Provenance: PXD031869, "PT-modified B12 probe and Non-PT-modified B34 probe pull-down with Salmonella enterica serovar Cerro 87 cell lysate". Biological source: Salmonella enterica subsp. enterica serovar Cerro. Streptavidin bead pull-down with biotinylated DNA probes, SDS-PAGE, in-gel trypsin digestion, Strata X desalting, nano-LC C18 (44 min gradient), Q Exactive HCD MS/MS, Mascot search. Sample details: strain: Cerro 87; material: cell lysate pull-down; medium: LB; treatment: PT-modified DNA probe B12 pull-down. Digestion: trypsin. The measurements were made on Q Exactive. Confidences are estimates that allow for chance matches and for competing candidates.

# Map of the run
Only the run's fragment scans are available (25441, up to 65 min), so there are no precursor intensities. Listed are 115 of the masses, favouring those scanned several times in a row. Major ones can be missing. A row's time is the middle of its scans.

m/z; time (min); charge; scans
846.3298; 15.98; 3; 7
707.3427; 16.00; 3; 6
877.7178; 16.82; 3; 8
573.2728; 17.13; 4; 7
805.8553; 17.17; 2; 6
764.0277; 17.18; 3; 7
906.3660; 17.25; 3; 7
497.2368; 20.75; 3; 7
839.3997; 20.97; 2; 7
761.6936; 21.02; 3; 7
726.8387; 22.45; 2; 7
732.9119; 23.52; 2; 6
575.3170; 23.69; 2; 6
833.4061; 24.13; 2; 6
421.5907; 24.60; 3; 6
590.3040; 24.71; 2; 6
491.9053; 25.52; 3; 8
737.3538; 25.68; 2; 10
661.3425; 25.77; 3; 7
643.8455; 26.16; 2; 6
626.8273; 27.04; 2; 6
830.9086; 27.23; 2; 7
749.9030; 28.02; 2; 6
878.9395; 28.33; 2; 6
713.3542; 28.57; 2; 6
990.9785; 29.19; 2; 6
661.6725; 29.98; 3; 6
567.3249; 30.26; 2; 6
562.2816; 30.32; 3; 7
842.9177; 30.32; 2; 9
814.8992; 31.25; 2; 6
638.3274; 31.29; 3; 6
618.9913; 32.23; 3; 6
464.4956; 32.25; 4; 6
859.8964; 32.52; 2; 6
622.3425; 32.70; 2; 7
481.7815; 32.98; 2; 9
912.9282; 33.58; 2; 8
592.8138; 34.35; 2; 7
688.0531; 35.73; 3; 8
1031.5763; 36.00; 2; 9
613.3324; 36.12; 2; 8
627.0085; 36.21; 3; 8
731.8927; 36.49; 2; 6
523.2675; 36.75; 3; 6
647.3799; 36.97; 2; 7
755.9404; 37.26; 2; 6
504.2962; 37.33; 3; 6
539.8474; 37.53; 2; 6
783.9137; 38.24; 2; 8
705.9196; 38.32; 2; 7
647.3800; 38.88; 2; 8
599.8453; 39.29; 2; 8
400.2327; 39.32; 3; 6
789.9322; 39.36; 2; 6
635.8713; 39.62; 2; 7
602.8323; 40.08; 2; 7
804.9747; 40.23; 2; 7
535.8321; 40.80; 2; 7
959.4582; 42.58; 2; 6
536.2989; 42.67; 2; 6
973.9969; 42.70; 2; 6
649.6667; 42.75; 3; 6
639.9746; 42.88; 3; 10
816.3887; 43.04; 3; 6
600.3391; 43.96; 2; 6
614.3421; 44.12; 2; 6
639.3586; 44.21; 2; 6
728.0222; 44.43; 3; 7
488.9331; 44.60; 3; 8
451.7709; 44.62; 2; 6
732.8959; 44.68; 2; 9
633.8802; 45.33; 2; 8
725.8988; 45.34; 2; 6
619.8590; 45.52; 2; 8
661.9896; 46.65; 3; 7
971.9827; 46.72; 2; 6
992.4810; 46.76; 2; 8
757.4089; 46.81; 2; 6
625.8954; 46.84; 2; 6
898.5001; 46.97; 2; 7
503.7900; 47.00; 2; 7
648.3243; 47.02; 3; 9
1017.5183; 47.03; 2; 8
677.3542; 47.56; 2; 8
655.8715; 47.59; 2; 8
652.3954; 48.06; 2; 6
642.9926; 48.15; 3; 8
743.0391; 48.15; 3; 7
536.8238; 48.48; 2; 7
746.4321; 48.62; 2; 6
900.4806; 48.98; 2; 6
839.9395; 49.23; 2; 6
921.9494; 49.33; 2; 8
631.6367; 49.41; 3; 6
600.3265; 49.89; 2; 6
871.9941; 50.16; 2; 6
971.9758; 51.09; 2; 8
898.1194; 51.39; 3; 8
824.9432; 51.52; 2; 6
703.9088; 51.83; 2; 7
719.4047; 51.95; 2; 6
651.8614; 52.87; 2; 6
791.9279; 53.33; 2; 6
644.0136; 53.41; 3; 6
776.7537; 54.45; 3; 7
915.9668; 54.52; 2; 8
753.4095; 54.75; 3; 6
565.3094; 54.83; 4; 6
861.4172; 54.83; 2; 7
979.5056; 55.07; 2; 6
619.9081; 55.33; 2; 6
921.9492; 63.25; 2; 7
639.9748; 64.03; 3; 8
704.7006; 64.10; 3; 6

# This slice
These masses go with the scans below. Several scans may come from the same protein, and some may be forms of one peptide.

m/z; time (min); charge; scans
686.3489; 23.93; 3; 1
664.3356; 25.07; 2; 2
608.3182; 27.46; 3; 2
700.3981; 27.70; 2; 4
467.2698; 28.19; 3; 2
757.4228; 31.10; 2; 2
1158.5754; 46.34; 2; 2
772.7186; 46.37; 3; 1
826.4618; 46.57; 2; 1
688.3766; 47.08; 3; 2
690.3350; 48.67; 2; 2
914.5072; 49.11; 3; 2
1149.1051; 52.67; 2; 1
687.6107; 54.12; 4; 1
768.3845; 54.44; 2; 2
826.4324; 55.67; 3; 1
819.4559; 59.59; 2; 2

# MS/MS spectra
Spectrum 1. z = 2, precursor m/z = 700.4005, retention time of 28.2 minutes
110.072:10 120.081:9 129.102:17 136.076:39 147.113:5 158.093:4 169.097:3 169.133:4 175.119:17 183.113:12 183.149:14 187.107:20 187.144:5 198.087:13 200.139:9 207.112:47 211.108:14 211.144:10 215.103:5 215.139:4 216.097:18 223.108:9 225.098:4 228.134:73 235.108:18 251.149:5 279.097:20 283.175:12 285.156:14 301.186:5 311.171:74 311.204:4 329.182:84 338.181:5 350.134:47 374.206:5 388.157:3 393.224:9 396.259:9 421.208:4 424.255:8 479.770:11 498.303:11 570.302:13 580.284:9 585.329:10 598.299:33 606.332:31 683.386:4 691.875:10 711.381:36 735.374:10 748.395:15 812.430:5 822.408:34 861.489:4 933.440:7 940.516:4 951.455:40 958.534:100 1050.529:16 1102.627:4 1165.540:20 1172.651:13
Fragment assignments:
ion	m/z
Imm-H	110.072
y1-H2O	129.102
Imm-Y	136.076
y1	147.113
internal LP-CO	183.149
internal TL-CO	187.144
internal NT-H2O	198.087
a2	200.139
b2-NH3	211.108
internal LP	211.144
internal TL	215.139
internal NT	216.097
internal SH	225.098
b2	228.134
internal HI	251.149
a3	301.186
b3-H2O	311.171
b3	329.182
internal SHI	338.181
internal PLY	374.206
b4-H2O	424.255
y8++	479.770
y4	498.303
y5	585.329
internal PLYSH	598.299
prec-NH3++	691.875
internal PLYSHI	711.381
y6	748.395
y7	861.489
y8-H2O	940.516
y8	958.534
y10	1172.651
Candidate: INTLPLYSHITK (confidence 99%)
Source protein: HTH-type transcriptional regulator SgrR (sgrR, Q8Z9I4)
Further peaks fit a co-eluting peptide: AYDVESEGGVAFR, 2+, precursor 700.33. Ions: y1 175.119, b2 235.108, b3 350.134, y3 393.224, y6 606.332, y7 735.374, y8 822.408, y9 951.455, y11 1165.540

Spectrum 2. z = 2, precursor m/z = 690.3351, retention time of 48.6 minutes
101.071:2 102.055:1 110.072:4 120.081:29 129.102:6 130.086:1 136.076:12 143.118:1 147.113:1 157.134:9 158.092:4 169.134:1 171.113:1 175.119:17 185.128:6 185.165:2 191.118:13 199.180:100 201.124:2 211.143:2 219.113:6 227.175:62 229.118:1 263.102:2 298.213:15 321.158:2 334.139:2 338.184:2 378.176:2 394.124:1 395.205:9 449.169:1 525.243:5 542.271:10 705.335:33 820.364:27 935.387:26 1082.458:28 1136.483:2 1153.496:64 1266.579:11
Fragment assignments:
ion	m/z
Imm-F	120.081
Imm-Y	136.076
internal LA-CO	157.134
y1-NH3	158.092
y1	175.119
internal LA	185.128
internal AF-CO	191.118
a2	199.180
internal AF	219.113
b2	227.175
internal FD	263.102
b3	298.213
y2-NH3	321.158
internal AFD	334.139
y2	338.184
y3-NH3	378.176
internal DDY	394.124
y3	395.205
internal AFDD	449.169
y4-NH3	525.243
y4	542.271
y5	705.335
y6	820.364
y7	935.387
y8	1082.458
y9	1153.496
y10	1266.579
Candidate: ILAFDDYFGYR (confidence 99%)
Source protein: HTH-type transcriptional regulator SgrR (sgrR, Q8Z9I4)

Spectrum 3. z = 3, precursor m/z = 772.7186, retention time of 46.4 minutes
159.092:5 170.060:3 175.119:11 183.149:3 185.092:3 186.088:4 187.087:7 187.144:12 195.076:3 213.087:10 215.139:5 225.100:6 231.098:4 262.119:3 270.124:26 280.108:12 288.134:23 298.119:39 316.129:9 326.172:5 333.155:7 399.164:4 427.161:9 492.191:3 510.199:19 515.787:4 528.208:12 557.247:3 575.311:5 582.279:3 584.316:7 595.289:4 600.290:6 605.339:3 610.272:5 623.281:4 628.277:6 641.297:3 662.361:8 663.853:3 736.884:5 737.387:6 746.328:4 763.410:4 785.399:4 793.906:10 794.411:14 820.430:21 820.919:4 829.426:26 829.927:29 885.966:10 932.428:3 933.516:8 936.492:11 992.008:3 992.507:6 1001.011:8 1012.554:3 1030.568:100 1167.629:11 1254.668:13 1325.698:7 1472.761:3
Fragment assignments:
ion	m/z
Imm-W	159.092
y1	175.119
internal AN	186.088
internal TL-CO	187.144
internal ET-H2O	213.087
internal TL	215.139
internal SH	225.100
internal ET	231.098
internal NF	262.119
a2	288.134
b2-H2O	298.119
b2	316.129
internal ANF	333.155
b3-H2O	427.161
y10++	515.787
b4-H2O	528.208
y11-H2O++	575.311
y11++	584.316
y5	605.339
b5-H2O	641.297
y6	662.361
y14++	736.884
y14++ isotope	737.387
y7	763.410
y15-NH3++	785.399
y15++	793.906
y15++ isotope	794.411
y8	820.430
y16-NH3++	820.919
y16++	829.426
y16++ isotope	829.927
y17++	885.966
y9	933.516
y18++	936.492
y19-H2O++	992.008
y19-NH3++	992.507
y19++	1001.011
y10-H2O	1012.554
y10	1030.568
y11	1167.629
y12	1254.668
y13	1325.698
y14	1472.761
Candidate: EWETLANFASHPIGTGPYAVR (confidence 99%)
Source protein: HTH-type transcriptional regulator SgrR (sgrR, Q8Z9I4)

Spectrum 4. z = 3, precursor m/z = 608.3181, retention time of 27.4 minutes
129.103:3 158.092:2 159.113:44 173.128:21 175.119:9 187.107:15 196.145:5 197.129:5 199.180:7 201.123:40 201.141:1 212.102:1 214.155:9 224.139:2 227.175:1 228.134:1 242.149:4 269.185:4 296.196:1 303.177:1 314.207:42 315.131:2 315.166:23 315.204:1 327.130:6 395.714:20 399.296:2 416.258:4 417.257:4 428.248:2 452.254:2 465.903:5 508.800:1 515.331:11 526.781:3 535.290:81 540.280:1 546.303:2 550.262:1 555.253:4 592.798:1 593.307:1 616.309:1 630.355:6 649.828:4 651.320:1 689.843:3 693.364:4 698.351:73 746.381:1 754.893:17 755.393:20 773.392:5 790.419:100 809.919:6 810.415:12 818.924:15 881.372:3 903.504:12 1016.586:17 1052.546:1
Fragment assignments: none
Candidate: no peptide assigned

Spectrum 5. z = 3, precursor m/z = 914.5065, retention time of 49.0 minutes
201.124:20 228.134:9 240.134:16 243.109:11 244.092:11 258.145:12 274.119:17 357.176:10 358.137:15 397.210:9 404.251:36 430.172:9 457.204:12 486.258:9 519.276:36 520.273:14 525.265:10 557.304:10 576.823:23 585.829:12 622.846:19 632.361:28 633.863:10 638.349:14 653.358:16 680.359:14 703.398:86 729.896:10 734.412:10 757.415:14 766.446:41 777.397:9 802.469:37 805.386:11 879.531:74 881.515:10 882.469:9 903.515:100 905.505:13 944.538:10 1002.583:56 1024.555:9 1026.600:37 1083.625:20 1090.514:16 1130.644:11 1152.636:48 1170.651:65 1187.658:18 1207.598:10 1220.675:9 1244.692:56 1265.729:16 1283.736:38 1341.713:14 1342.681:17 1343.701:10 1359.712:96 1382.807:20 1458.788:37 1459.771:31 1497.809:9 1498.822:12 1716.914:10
Fragment assignments:
ion	m/z
internal SL	201.124
internal QV	228.134
internal GGQ	243.109
internal NE	244.092
y2-H2O	258.145
internal NEL	357.176
internal DGGQ	358.137
y3	404.251
internal LDKE	486.258
y4	519.276
internal PLANE	525.265
b11-H2O++	576.823
b11++	585.829
y12++	622.846
y5	632.361
b12-NH3++	633.863
internal PLANEL	638.349
b6	653.358
y13++	680.359
y6	703.398
y14++	729.896
b7	766.446
y7	802.469
b8	879.531
y8	903.515
y9	1002.583
b9	1026.600
b10	1083.625
y10	1130.644
b11-H2O	1152.636
b11	1170.651
y11	1187.658
y12	1244.692
b12-H2O	1265.729
b12	1283.736
y13-H2O	1341.713
y13-NH3	1342.681
y13	1359.712
b13	1382.807
y14	1458.788
Candidate: KPLANELLFGSLVDGGQVTVALDKEK (confidence 99%)
Source protein: ATP-dependent Clp protease ATP-binding subunit ClpA (clpA, A0A2T9QAZ8)

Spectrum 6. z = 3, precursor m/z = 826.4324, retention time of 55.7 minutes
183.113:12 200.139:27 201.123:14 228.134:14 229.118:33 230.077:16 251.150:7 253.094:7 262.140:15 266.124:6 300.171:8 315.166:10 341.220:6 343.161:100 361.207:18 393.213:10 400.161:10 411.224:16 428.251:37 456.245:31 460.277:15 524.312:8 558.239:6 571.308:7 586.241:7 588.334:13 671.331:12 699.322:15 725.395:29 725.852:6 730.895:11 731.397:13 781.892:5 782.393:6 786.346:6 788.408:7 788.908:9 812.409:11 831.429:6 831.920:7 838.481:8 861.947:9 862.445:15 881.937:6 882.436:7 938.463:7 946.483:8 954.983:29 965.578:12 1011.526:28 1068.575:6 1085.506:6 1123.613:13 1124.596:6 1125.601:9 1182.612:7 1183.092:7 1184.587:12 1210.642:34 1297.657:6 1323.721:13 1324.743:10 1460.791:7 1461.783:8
Fragment assignments:
ion	m/z
internal NI-CO	200.139
a2	201.123
internal NI	228.134
b2	229.118
internal DN	230.077
internal HL	251.150
internal DH	253.094
y2	262.140
internal HQ	266.124
internal IW	300.171
a3	315.166
internal NII	341.220
b3	343.161
y3	361.207
internal FDH	400.161
y7-NH3++	411.224
a4	428.251
b4	456.245
y4	460.277
y5-NH3	571.308
internal WFDH	586.241
y5	588.334
y6	725.395
y13++	730.895
y13++ isotope	731.397
y14++	788.408
y14++ isotope	788.908
y7	838.481
y15++	861.947
y15++ isotope	862.445
y16++	954.983
y17++	1011.526
y10	1123.613
y20++	1182.612
y11	1210.642
y12	1323.721
y13	1460.791
y13 isotope	1461.783
Candidate: LDNIIWFDHLSGEVIHQVVDK (confidence 99%)
Source protein: ATP-dependent Clp protease ATP-binding subunit ClpA (clpA, A0A2T9QAZ8)

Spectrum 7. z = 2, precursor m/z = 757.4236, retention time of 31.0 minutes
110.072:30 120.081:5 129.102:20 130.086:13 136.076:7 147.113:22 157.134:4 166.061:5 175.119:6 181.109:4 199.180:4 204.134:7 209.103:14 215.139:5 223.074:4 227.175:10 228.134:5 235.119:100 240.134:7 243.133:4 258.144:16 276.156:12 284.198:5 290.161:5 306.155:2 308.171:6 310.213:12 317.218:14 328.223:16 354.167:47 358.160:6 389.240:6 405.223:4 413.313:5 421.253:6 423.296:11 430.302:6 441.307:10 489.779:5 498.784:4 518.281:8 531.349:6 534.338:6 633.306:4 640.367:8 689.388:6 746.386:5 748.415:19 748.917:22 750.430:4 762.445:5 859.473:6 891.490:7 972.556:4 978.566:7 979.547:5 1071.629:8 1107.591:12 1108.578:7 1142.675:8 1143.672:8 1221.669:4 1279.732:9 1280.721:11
Fragment assignments:
ion	m/z
Imm-H	110.072
y1-H2O	129.102
y1-NH3	130.086
y1	147.113
internal HA-CO	181.109
internal LL-CO	199.180
internal HA	209.103
internal EI-CO	215.139
internal LL	227.175
b2	235.119
internal EI	243.133
y2-H2O	258.144
y2	276.156
internal AVL	284.198
internal PHA	306.155
internal HAV	308.171
b3-H2O	354.167
internal LDE	358.160
y3	389.240
internal PHAV	405.223
internal HAVL	421.253
b9-H2O++	489.779
b9++	498.784
y4	518.281
y5	633.306
y11++	640.367
y6	746.386
prec-H2O++	748.415
prec-NH3++	748.917
y7	859.473
y8	972.556
y9	1071.629
b10-H2O	1107.591
y10	1142.675
y10 isotope	1143.672
y11	1279.732
Candidate: HPHAVLLLDEIEK (confidence 99%)
Source protein: ATP-dependent Clp protease ATP-binding subunit ClpA (clpA, A0A2T9QAZ8)

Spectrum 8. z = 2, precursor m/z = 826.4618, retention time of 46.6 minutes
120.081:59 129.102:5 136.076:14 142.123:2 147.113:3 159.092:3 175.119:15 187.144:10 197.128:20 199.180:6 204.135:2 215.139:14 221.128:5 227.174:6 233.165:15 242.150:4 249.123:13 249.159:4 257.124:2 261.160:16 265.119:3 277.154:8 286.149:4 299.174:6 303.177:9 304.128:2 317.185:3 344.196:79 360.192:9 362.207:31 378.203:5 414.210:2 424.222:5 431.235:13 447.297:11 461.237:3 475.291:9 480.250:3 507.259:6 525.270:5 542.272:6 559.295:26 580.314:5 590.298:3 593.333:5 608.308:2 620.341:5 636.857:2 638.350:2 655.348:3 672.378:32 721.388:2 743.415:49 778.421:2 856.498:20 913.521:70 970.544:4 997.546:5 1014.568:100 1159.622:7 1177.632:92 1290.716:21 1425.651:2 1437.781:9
Fragment assignments:
ion	m/z
Imm-F	120.081
Imm-Y	136.076
y1	175.119
a2	187.144
b2-H2O	197.128
b2	215.139
internal TF-CO	221.128
internal FL-CO	233.165
internal LQ	242.150
internal TF	249.123
internal LY-CO	249.159
internal QQ	257.124
internal FL	261.160
internal YT	265.119
internal LY	277.154
y2-NH3	286.149
y2	303.177
b3-H2O	344.196
internal LYT-H2O	360.192
b3	362.207
internal LYT	378.203
y3-NH3	414.210
internal FLY	424.222
y3	431.235
a4	447.297
b4	475.291
internal TFLY	525.270
y4-NH3	542.272
y4	559.295
y10-H2O++	580.314
b5-H2O	620.341
y11-H2O++	636.857
b5	638.350
y5-NH3	655.348
y5	672.378
b6-H2O	721.388
y6	743.415
y7	856.498
y8	913.521
y9-NH3	997.546
y9	1014.568
y10-H2O	1159.622
y10	1177.632
y11	1290.716
y12	1437.781
Candidate: LTFLYTGLALQQQR (confidence 99%)
Source protein: HTH-type transcriptional regulator SgrR (sgrR, Q8Z9I4)

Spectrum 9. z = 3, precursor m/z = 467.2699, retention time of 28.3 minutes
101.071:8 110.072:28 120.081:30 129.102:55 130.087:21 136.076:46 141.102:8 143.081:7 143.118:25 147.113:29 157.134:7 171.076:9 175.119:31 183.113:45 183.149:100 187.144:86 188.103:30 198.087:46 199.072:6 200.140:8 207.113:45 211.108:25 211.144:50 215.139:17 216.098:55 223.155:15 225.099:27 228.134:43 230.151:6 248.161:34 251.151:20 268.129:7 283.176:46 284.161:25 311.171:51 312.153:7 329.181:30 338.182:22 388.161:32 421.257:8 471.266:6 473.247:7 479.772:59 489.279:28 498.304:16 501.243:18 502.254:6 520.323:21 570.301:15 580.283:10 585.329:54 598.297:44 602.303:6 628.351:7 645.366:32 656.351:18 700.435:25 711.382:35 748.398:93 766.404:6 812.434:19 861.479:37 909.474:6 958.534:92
Same neutral mass as scan 1, in a different charge state and at about the same time. Recurring here: scan 1's b3, y1, y4, y5, y6, y7, y8 and y8++.
Fragment assignments:
ion	m/z
Imm-H	110.072
y1-H2O	129.102
y1-NH3	130.087
Imm-Y	136.076
y1	147.113
a2	200.140
b2-NH3	211.108
b2	228.134
y2-H2O	230.151
y2	248.161
b3-H2O	311.171
b3-NH3	312.153
b3	329.181
internal SHI	338.182
internal YSH	388.161
y8++	479.772
y4	498.304
internal LYSH	501.243
y5	585.329
internal PLYSH	598.297
internal PLYSHI	711.382
y6	748.398
y7	861.479
y8	958.534
Candidate: INTLPLYSHITK (confidence 99%)
Source protein: HTH-type transcriptional regulator SgrR (sgrR, Q8Z9I4)

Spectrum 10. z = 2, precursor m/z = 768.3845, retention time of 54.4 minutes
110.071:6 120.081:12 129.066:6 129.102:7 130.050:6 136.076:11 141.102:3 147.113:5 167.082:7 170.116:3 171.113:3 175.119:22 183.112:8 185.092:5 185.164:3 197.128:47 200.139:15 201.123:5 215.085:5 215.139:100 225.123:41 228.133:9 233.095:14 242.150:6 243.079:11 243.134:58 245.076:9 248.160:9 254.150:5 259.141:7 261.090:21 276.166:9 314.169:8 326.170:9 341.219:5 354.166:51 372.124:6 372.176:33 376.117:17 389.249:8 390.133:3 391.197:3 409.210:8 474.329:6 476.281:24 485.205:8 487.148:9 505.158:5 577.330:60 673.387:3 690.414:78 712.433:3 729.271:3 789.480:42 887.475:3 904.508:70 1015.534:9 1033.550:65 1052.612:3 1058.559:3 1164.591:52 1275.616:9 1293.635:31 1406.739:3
Fragment assignments:
ion	m/z
y1	175.119
internal SL-H2O	183.112
internal SL	201.123
a2	215.139
b2-H2O	225.123
internal EM-CO	233.095
internal EM-H2O	243.079
b2	243.134
internal ED	245.076
y2-NH3	259.141
internal EM	261.090
y2	276.166
b3-H2O	354.166
internal EME-H2O	372.124
b3	372.176
internal MED	376.117
y3	389.249
internal EME	390.133
y4	476.281
b4-H2O	485.205
internal EMED	505.158
y5	577.330
y6-NH3	673.387
y6	690.414
b6-H2O	729.271
y7	789.480
y8-NH3	887.475
y8	904.508
y9-H2O	1015.534
y9	1033.550
y10	1164.591
y11-H2O	1275.616
y11	1293.635
Candidate: ELEMEDVITSLTR (confidence 99%)
Source protein: a variant or close relative of HTH-type transcriptional regulator SgrR (sgrR, Q8Z9I4)

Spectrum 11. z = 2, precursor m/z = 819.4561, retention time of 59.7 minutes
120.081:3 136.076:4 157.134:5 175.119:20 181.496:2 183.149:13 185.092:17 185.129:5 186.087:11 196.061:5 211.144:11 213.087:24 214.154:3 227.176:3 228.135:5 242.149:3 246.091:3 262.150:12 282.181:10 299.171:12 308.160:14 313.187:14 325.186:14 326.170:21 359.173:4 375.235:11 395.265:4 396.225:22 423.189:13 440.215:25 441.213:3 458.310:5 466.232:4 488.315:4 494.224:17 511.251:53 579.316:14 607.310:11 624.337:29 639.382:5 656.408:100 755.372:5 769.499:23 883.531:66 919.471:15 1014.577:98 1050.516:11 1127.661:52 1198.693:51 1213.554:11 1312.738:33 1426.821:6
Fragment assignments:
ion	m/z
internal AL-CO	157.134
y1	175.119
internal PL-CO	183.149
a2	185.092
internal AL	185.129
internal NA	186.087
internal PL	211.144
b2	213.087
internal IL	227.176
internal LN	228.135
internal MN	246.091
y2	262.150
internal IPA	282.181
internal LNA	299.171
b3-H2O	308.160
internal PLN	325.186
b3	326.170
internal LMN	359.173
y3	375.235
internal IPAI	395.265
internal PLNA	396.225
b4-NH3	423.189
b4	440.215
y4	488.315
b5-NH3	494.224
b5	511.251
b6-NH3	607.310
b6	624.337
y6-NH3	639.382
y6	656.408
b7	755.372
y7	769.499
y8	883.531
y9	1014.577
y10	1127.661
y11	1198.693
y12	1312.738
Candidate: DPLNALMNIPAILSR (confidence 99%)
Source protein: NADH-quinone oxidoreductase subunit L (nuoL, A0A2T9QC94)

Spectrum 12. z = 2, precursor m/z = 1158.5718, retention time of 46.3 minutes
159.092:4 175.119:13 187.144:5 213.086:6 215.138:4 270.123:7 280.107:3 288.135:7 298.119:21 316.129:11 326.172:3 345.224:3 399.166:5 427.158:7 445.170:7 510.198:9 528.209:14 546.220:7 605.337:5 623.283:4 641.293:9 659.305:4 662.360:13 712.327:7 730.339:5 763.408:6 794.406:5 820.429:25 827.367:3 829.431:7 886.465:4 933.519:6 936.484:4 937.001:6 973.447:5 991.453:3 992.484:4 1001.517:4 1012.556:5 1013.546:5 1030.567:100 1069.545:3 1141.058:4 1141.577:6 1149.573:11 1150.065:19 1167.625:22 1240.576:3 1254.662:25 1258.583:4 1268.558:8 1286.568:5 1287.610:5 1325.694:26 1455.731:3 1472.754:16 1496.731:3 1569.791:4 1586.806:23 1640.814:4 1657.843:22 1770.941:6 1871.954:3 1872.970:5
The same neutral mass as scan 3, in a different charge state and at about the same time. The peaks in common include that scan's y9, y10, y11, y12, y13, y14, y16++ and y18++.
Fragment assignments:
ion	m/z
Imm-W	159.092
y1	175.119
internal TL-CO	187.144
internal TL	215.138
a2	288.135
b2-H2O	298.119
b2	316.129
y3	345.224
b3-H2O	427.158
b3	445.170
b4-H2O	528.209
b4	546.220
y5	605.337
b5-H2O	641.293
b5	659.305
y6	662.360
b6-H2O	712.327
b6	730.339
y7	763.408
y8	820.429
b7-NH3	827.367
y16++	829.431
y9	933.519
y18++	936.484
b8-H2O	973.447
b8	991.453
y10-H2O	1012.556
y10-NH3	1013.546
y10	1030.567
prec-H2O++	1149.573
prec-NH3++	1150.065
y11	1167.625
y12	1254.662
a11	1258.583
b11-H2O	1268.558
b11	1286.568
y13	1325.694
y14-NH3	1455.731
y14	1472.754
b13	1496.731
y15-NH3	1569.791
y15	1586.806
y16-NH3	1640.814
y16	1657.843
y17	1770.941
y18	1871.954
y18 isotope	1872.970
Candidate: EWETLANFASHPIGTGPYAVR (confidence 99%)
Source protein: HTH-type transcriptional regulator SgrR (sgrR, Q8Z9I4)

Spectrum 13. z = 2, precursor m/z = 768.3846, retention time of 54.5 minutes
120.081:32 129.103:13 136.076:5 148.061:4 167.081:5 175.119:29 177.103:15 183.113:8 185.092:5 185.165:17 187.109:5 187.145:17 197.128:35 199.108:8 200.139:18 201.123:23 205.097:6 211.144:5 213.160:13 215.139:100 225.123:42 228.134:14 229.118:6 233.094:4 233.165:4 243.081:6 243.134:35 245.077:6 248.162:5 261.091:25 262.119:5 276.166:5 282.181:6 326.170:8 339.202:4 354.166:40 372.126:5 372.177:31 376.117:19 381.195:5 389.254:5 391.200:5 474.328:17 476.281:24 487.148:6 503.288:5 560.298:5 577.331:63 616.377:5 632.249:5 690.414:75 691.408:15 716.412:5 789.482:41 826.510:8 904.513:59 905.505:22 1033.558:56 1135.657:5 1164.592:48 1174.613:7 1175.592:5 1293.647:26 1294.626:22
The same precursor as scan 10 and at about the same time. Shared peaks include that scan's y4, y5, y6, y7, y8, y9, y10 and y11.
Fragment assignments:
ion	m/z
y1	175.119
internal SL-H2O	183.113
internal VI-CO	185.165
internal SL	201.123
internal VI	213.160
a2	215.139
b2-H2O	225.123
internal EM-CO	233.094
internal EM-H2O	243.081
b2	243.134
internal ED	245.077
internal EM	261.091
y2	276.166
b3-H2O	354.166
b3	372.177
internal MED	376.117
y3	389.254
y4	476.281
y5-NH3	560.298
y5	577.331
b5	632.249
y6	690.414
y7	789.482
y8	904.513
y9	1033.558
y10	1164.592
y11	1293.647
Candidate: ELEMEDVITSLTR (confidence 99%)
Source protein: a variant or close relative of HTH-type transcriptional regulator SgrR (sgrR, Q8Z9I4)

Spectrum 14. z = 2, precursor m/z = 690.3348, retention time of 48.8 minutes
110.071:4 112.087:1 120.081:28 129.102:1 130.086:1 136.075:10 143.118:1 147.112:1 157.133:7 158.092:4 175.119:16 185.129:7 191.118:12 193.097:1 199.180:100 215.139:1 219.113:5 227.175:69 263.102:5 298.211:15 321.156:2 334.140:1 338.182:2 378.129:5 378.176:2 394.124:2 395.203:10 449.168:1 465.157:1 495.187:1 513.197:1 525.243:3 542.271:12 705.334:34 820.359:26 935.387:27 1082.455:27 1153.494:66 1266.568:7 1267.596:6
The same precursor as scan 2 and at about the same time. The peaks in common include scan 2's y3, y4, y5, y6, y7, y8, y9 and y10.
Fragment assignments:
ion	m/z
Imm-R-NH3	112.087
Imm-F	120.081
Imm-Y	136.075
internal LA-CO	157.133
y1-NH3	158.092
y1	175.119
internal LA	185.129
internal AF-CO	191.118
a2	199.180
internal AF	219.113
b2	227.175
internal FD	263.102
b3	298.211
y2-NH3	321.156
internal AFD	334.140
y2	338.182
internal FDD	378.129
y3-NH3	378.176
internal DDY	394.124
y3	395.203
internal AFDD	449.168
y4-NH3	525.243
y4	542.271
y5	705.334
y6	820.359
y7	935.387
y8	1082.455
y9	1153.494
y10	1266.568
Candidate: ILAFDDYFGYR (confidence 99%)
Source protein: HTH-type transcriptional regulator SgrR (sgrR, Q8Z9I4)

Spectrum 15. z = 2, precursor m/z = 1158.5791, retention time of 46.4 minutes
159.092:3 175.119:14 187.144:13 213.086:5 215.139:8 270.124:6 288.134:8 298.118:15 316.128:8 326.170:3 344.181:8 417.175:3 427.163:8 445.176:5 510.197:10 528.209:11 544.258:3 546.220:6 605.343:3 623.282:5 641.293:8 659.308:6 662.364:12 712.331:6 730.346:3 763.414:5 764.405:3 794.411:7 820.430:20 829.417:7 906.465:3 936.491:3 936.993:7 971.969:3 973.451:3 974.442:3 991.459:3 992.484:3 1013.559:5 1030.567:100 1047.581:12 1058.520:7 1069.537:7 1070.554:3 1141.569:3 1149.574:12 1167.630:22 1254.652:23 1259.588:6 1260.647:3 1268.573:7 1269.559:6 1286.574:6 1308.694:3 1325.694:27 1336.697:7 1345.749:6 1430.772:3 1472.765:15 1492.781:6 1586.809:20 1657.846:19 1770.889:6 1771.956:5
Same neutral mass as scan 3, at another charge and at about the same time. Shared peaks include that scan's y8, y10, y11, y12, y13, y14, y16++ and y18++.
Fragment assignments:
ion	m/z
Imm-W	159.092
y1	175.119
internal TL-CO	187.144
internal TL	215.139
a2	288.134
b2-H2O	298.118
b2	316.128
internal ETL-H2O	326.170
internal ETL	344.181
a3	417.175
b3-H2O	427.163
b3	445.176
b4-H2O	528.209
b4	546.220
y5	605.343
b5-H2O	641.293
b5	659.308
y6	662.364
b6-H2O	712.331
b6	730.346
y7	763.414
y8	820.430
y16++	829.417
y18++	936.491
b8-H2O	973.451
b8-NH3	974.442
b8	991.459
y19-NH3++	992.484
y10-NH3	1013.559
y10	1030.567
prec-H2O++	1149.574
y11	1167.630
y12	1254.652
b11-H2O	1268.573
b11-NH3	1269.559
b11	1286.574
y13	1325.694
y14	1472.765
y15	1586.809
y16	1657.846
Candidate: EWETLANFASHPIGTGPYAVR (confidence 99%)
Source protein: HTH-type transcriptional regulator SgrR (sgrR, Q8Z9I4)

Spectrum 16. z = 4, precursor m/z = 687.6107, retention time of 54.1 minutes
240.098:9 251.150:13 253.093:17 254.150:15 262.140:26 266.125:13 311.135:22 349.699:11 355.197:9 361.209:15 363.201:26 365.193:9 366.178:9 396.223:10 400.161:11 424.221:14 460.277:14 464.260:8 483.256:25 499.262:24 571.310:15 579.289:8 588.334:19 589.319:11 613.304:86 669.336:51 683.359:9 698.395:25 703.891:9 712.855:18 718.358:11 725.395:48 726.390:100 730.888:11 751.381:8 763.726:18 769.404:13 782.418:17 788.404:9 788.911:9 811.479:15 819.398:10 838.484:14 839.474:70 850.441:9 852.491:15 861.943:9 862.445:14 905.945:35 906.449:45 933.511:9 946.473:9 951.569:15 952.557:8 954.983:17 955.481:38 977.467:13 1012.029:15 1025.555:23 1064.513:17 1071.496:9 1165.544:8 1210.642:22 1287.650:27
Relative to scan 6, the neutral mass is about 270.14 Da heavier. Shared peaks include scan 6's y5, y6, y7, y11, y13++, y14++, y15++ and y16++. Moved by the same mass: scan 6's b2 to 499.262 (b4 here), b3 to 613.304 (b5 here), b4 to 726.390 (b6 here).
Fragment assignments:
ion	m/z
internal HL	251.150
internal DH	253.093
y2	262.140
internal HQ	266.125
y3	361.209
y6++	363.201
internal HQV	365.193
internal DHL	366.178
internal FDH	400.161
y4	460.277
internal HQVV	464.260
b4	499.262
y5-NH3	571.310
y5	588.334
b5	613.304
prec-NH3++++	683.359
a6	698.395
b11++	712.855
y6	725.395
b6	726.390
y13++	730.888
b12++	769.404
y14++	788.404
y14++ isotope	788.911
a7	811.479
y7	838.484
b7	839.474
y15++	861.943
y15++ isotope	862.445
b15++	905.945
b15++ isotope	906.449
b16-H2O++	946.473
y16++	954.983
b16++	955.481
b17++	1012.029
b8	1025.555
y11	1210.642
b10	1287.650
Candidate: NRLDNIIWFDHLSGEVIHQVVDK (confidence 99%)
Source protein: ATP-dependent Clp protease ATP-binding subunit ClpA (clpA, A0A2T9QAZ8)

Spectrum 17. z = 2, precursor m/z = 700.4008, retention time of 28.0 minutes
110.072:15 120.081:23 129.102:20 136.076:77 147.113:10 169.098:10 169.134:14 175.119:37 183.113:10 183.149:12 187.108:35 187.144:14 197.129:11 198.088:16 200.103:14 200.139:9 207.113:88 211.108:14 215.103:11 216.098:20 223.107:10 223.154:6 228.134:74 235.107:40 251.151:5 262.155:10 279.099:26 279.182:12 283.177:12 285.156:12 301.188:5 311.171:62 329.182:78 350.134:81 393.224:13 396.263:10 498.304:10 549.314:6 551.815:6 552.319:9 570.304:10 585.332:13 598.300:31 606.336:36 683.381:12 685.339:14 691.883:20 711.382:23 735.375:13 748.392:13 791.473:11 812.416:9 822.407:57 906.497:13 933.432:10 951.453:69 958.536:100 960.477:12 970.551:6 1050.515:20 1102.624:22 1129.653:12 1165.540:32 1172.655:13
Same precursor as scan 1 and at about the same time. The peaks in common include scan 1's b2, b3, y1, y4, y5, y6 and y8.
Fragment assignments:
ion	m/z
Imm-H	110.072
y1-H2O	129.102
Imm-Y	136.076
y1	147.113
a2	200.139
b2-NH3	211.108
b2	228.134
a3	301.188
b3-H2O	311.171
b3	329.182
y4	498.304
y5	585.332
internal PLYSH	598.300
prec-NH3++	691.883
internal PLYSHI	711.382
y6	748.392
y8	958.536
Candidate: INTLPLYSHITK (confidence 99%)
Source protein: HTH-type transcriptional regulator SgrR (sgrR, Q8Z9I4)
Further peaks fit a co-eluting peptide: AYDVESEGGVAFR, 2+, precursor 700.33. Ions: y1 175.119, b2 235.107, b3 350.134, y3 393.224, y5 549.314, y6 606.336, y7 735.375, y8 822.407, y9 951.453, y10 1050.515

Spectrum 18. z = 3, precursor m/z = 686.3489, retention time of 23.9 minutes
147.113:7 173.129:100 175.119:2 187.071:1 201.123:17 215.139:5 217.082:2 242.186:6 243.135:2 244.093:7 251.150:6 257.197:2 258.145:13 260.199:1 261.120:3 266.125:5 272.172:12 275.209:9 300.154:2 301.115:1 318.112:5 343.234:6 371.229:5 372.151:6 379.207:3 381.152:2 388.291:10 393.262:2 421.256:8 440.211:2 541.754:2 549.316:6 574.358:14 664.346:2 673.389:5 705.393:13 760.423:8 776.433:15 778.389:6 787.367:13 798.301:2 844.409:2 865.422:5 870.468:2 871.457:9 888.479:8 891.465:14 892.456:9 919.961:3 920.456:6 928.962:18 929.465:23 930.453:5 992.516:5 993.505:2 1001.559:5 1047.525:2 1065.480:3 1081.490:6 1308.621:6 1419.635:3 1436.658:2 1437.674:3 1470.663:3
Fragment assignments:
ion	m/z
y1	147.113
a2	173.129
internal DA	187.071
b2	201.123
internal EI-CO	215.139
internal TD	217.082
internal IK	242.186
internal EI	243.135
internal QD	244.093
internal IH	251.150
y2-H2O	257.197
b3	258.145
internal HQ	266.125
y2	275.209
internal GEI	300.154
internal DAM	318.112
a4	343.234
b4	371.229
internal IHQ	379.207
internal HQD	381.152
y3	388.291
internal GLIH	421.256
y5	574.358
y6	705.393
y7	776.433
y14++	787.367
y8	891.465
y17-H2O++	919.961
y17-NH3++	920.456
y17++	928.962
y17++ isotope	929.465
y9	992.516
b10-H2O	1047.525
y12	1308.621
y13-NH3	1419.635
y13	1436.658
Candidate: SIGLIHQDNSTDAMGEIKK (confidence 99%)
Source protein: ATP-dependent Clp protease ATP-binding subunit ClpA (clpA, A0A2T9QAZ8)

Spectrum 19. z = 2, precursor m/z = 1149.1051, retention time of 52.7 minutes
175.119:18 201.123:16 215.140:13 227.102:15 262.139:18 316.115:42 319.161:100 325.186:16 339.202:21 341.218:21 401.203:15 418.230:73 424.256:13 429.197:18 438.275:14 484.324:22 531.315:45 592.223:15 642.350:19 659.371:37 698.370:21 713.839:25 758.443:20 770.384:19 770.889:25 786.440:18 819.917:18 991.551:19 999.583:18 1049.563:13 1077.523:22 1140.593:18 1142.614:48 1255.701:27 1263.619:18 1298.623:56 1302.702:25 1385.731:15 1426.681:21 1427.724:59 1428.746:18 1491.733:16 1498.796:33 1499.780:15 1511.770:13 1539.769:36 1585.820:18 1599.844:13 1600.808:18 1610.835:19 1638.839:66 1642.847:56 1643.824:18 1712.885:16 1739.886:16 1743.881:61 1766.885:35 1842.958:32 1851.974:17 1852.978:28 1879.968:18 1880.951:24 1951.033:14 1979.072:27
Fragment assignments:
ion	m/z
y2	262.139
b3	316.115
y3	319.161
internal QLV	341.218
y4-NH3	401.203
y4	418.230
b4	429.197
y5	531.315
y6-NH3	642.350
y6	659.371
b12++	713.839
y7	758.443
b13++	770.384
b13++ isotope	770.889
b14++	819.917
y17++	991.551
y9	999.583
prec-NH3++	1140.593
b11	1298.623
b12	1426.681
y13	1498.796
a13	1511.770
b13	1539.769
a14	1610.835
b14	1638.839
b15	1766.885
y16-NH3	1851.974
y16-NH3 isotope	1852.978
b16	1879.968
b17	1979.072
Candidate: AEDLLEQDRIDQLVQLVGDK (confidence 99%)
Source protein: HTH-type transcriptional regulator SgrR (sgrR, Q8Z9I4)

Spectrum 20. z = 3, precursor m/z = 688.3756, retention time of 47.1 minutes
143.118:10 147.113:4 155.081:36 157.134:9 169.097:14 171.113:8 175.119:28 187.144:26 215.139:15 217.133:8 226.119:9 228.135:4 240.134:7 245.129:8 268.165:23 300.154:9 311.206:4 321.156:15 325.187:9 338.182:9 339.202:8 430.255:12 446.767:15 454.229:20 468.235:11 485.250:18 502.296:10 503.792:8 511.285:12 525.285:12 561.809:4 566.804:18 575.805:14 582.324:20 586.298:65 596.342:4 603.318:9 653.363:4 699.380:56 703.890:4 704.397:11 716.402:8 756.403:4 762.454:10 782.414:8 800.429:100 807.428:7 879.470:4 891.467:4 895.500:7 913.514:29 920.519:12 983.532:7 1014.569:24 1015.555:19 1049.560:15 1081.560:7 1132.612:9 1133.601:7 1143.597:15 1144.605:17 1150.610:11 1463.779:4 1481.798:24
Fragment assignments:
ion	m/z
internal GL-CO	143.118
b2	155.081
internal PA	169.097
internal GL	171.113
y1	175.119
internal TL-CO	187.144
internal TL	215.139
internal PAG	226.119
internal GLG	228.135
b3	268.165
internal LGE	300.154
y2-NH3	321.156
b4	325.187
y2	338.182
internal PAGL	339.202
b5	454.229
y3	485.250
b11++	525.285
b12-H2O++	566.804
b12++	575.805
b6	582.324
y4	586.298
y5	699.380
y6-H2O	782.414
y6	800.429
b9	807.428
y7-H2O	895.500
y7	913.514
b10	920.519
y18++	983.532
y8	1014.569
b11	1049.560
y9	1143.597
y9 isotope	1144.605
b12	1150.610
y13-H2O	1463.779
y13	1481.798
Candidate: PGLGEKPAGLETLTLTFYR (confidence 99%)
Source protein: a variant or close relative of HTH-type transcriptional regulator SgrR (sgrR, Q8Z9I4)

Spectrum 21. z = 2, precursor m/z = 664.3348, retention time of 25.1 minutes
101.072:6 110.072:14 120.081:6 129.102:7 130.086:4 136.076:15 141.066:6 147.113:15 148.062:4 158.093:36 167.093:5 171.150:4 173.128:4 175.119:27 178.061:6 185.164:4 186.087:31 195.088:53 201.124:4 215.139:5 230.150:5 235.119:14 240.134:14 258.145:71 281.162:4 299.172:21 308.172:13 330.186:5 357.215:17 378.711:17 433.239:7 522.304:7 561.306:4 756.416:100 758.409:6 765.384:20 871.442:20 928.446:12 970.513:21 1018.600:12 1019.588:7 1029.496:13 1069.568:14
Fragment assignments:
ion	m/z
Imm-Q	101.072
Imm-F	120.081
y1-H2O	129.102
y1-NH3	130.086
Imm-Y	136.076
y1	147.113
a2	158.093
b2	186.087
y2-NH3	258.145
b3-H2O	281.162
b3	299.172
y4	433.239
y5	561.306
y7	765.384
y8	928.446
y9	1029.496
Candidate: NALTYGFQSAQK (confidence 99%)
Source protein: ATP-dependent Clp protease ATP-binding subunit ClpA (clpA, A0A2T9QAZ8)

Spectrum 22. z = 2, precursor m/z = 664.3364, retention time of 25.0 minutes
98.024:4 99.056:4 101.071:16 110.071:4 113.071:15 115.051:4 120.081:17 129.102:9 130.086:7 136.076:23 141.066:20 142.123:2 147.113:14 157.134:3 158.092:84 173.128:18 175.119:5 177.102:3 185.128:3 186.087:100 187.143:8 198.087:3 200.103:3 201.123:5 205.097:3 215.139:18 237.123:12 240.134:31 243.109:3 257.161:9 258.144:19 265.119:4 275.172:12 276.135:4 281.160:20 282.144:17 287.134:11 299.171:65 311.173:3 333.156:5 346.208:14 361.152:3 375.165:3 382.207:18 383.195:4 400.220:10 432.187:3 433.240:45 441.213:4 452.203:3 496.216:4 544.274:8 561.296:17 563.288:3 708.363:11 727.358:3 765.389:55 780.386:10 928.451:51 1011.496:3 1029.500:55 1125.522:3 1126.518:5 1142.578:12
Same precursor as scan 21 and at about the same time. The peaks in common include scan 21's b2, b3, y1, y4, y5, y7, y8 and y9.
Fragment assignments:
ion	m/z
Imm-Q	101.071
Imm-F	120.081
y1-H2O	129.102
y1-NH3	130.086
Imm-Y	136.076
y1	147.113
internal AL-CO	157.134
a2	158.092
internal GF-CO	177.102
internal AL	185.128
b2	186.087
internal LT-CO	187.143
internal AQ	200.103
internal GF	205.097
internal LT	215.139
internal TY-CO	237.123
y2-H2O	257.161
y2-NH3	258.144
internal TY	265.119
y2	275.172
internal FQ	276.135
b3-H2O	281.160
b3-NH3	282.144
internal QSA	287.134
b3	299.171
internal GFQ	333.156
y3	346.208
b4-H2O	382.207
y7++	383.195
b4	400.220
y4	433.240
internal YGFQ	496.216
y5-NH3	544.274
y5	561.296
b5	563.288
y6	708.363
y7	765.389
y8	928.451
y9-H2O	1011.496
y9	1029.500
y10	1142.578
Candidate: NALTYGFQSAQK (confidence 99%)
Source protein: ATP-dependent Clp protease ATP-binding subunit ClpA (clpA, A0A2T9QAZ8)

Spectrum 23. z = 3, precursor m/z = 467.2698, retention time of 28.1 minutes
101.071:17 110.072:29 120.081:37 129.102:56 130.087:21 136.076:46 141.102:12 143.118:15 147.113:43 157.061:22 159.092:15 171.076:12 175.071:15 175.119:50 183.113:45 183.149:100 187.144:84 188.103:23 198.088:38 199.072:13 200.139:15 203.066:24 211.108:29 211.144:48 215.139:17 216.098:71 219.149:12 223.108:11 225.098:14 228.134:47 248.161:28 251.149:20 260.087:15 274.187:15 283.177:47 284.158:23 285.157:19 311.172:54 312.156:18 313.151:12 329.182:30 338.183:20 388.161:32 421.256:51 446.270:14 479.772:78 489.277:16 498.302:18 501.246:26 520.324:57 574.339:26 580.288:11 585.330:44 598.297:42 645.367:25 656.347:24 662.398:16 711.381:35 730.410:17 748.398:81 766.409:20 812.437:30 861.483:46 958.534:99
The same precursor as scan 9 and at about the same time. Recurring here: that scan's y1, y2, y4, y5, y6, y7, y8 and y8++.
Fragment assignments:
ion	m/z
Imm-H	110.072
y1-H2O	129.102
y1-NH3	130.087
Imm-Y	136.076
y1	147.113
a2	200.139
b2-NH3	211.108
b2	228.134
y2	248.161
b3-H2O	311.172
b3-NH3	312.156
b3	329.182
internal SHI	338.183
internal YSH	388.161
y8++	479.772
y4	498.302
internal LYSH	501.246
y5	585.330
internal PLYSH	598.297
internal PLYSHI	711.381
y6	748.398
y7	861.483
y8	958.534
Candidate: INTLPLYSHITK (confidence 99%)
Source protein: HTH-type transcriptional regulator SgrR (sgrR, Q8Z9I4)

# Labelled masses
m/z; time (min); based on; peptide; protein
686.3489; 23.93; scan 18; SIGLIHQDNSTDAMGEIKK; clpA
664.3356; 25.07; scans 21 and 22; NALTYGFQSAQK; clpA
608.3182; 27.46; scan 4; unknown; -
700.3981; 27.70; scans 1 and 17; INTLPLYSHITK; sgrR
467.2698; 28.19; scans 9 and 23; INTLPLYSHITK; sgrR
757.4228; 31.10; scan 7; HPHAVLLLDEIEK; clpA
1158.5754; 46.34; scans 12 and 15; EWETLANFASHPIGTGPYAVR; sgrR
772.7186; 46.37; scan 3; EWETLANFASHPIGTGPYAVR; sgrR
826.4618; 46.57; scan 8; LTFLYTGLALQQQR; sgrR
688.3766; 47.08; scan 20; PGLGEKPAGLETLTLTFYR; a variant or close relative of sgrR
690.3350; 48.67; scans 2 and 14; ILAFDDYFGYR; sgrR
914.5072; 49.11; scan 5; KPLANELLFGSLVDGGQVTVALDKEK; clpA
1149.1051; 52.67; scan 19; AEDLLEQDRIDQLVQLVGDK; sgrR
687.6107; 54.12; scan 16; NRLDNIIWFDHLSGEVIHQVVDK; clpA
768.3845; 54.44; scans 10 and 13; ELEMEDVITSLTR; a variant or close relative of sgrR
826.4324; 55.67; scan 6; LDNIIWFDHLSGEVIHQVVDK; clpA
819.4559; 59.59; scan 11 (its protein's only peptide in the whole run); DPLNALMNIPAILSR; nuoL (rests on one peptide)

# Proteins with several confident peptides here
- Scans 1, 2, 3, 8, 9, 10, 12, 13, 14, 15, 17, 19, 20 and 23: 7 peptides of HTH-type transcriptional regulator SgrR (sgrR, Q8Z9I4) or of its close relatives.
- Scans 5, 6, 7, 16, 18, 21 and 22: 6 peptides of ATP-dependent Clp protease ATP-binding subunit ClpA (clpA, A0A2T9QAZ8). These scans cover residues 556-568, 616-634, 642-664 and 714-751 of its 758 residues.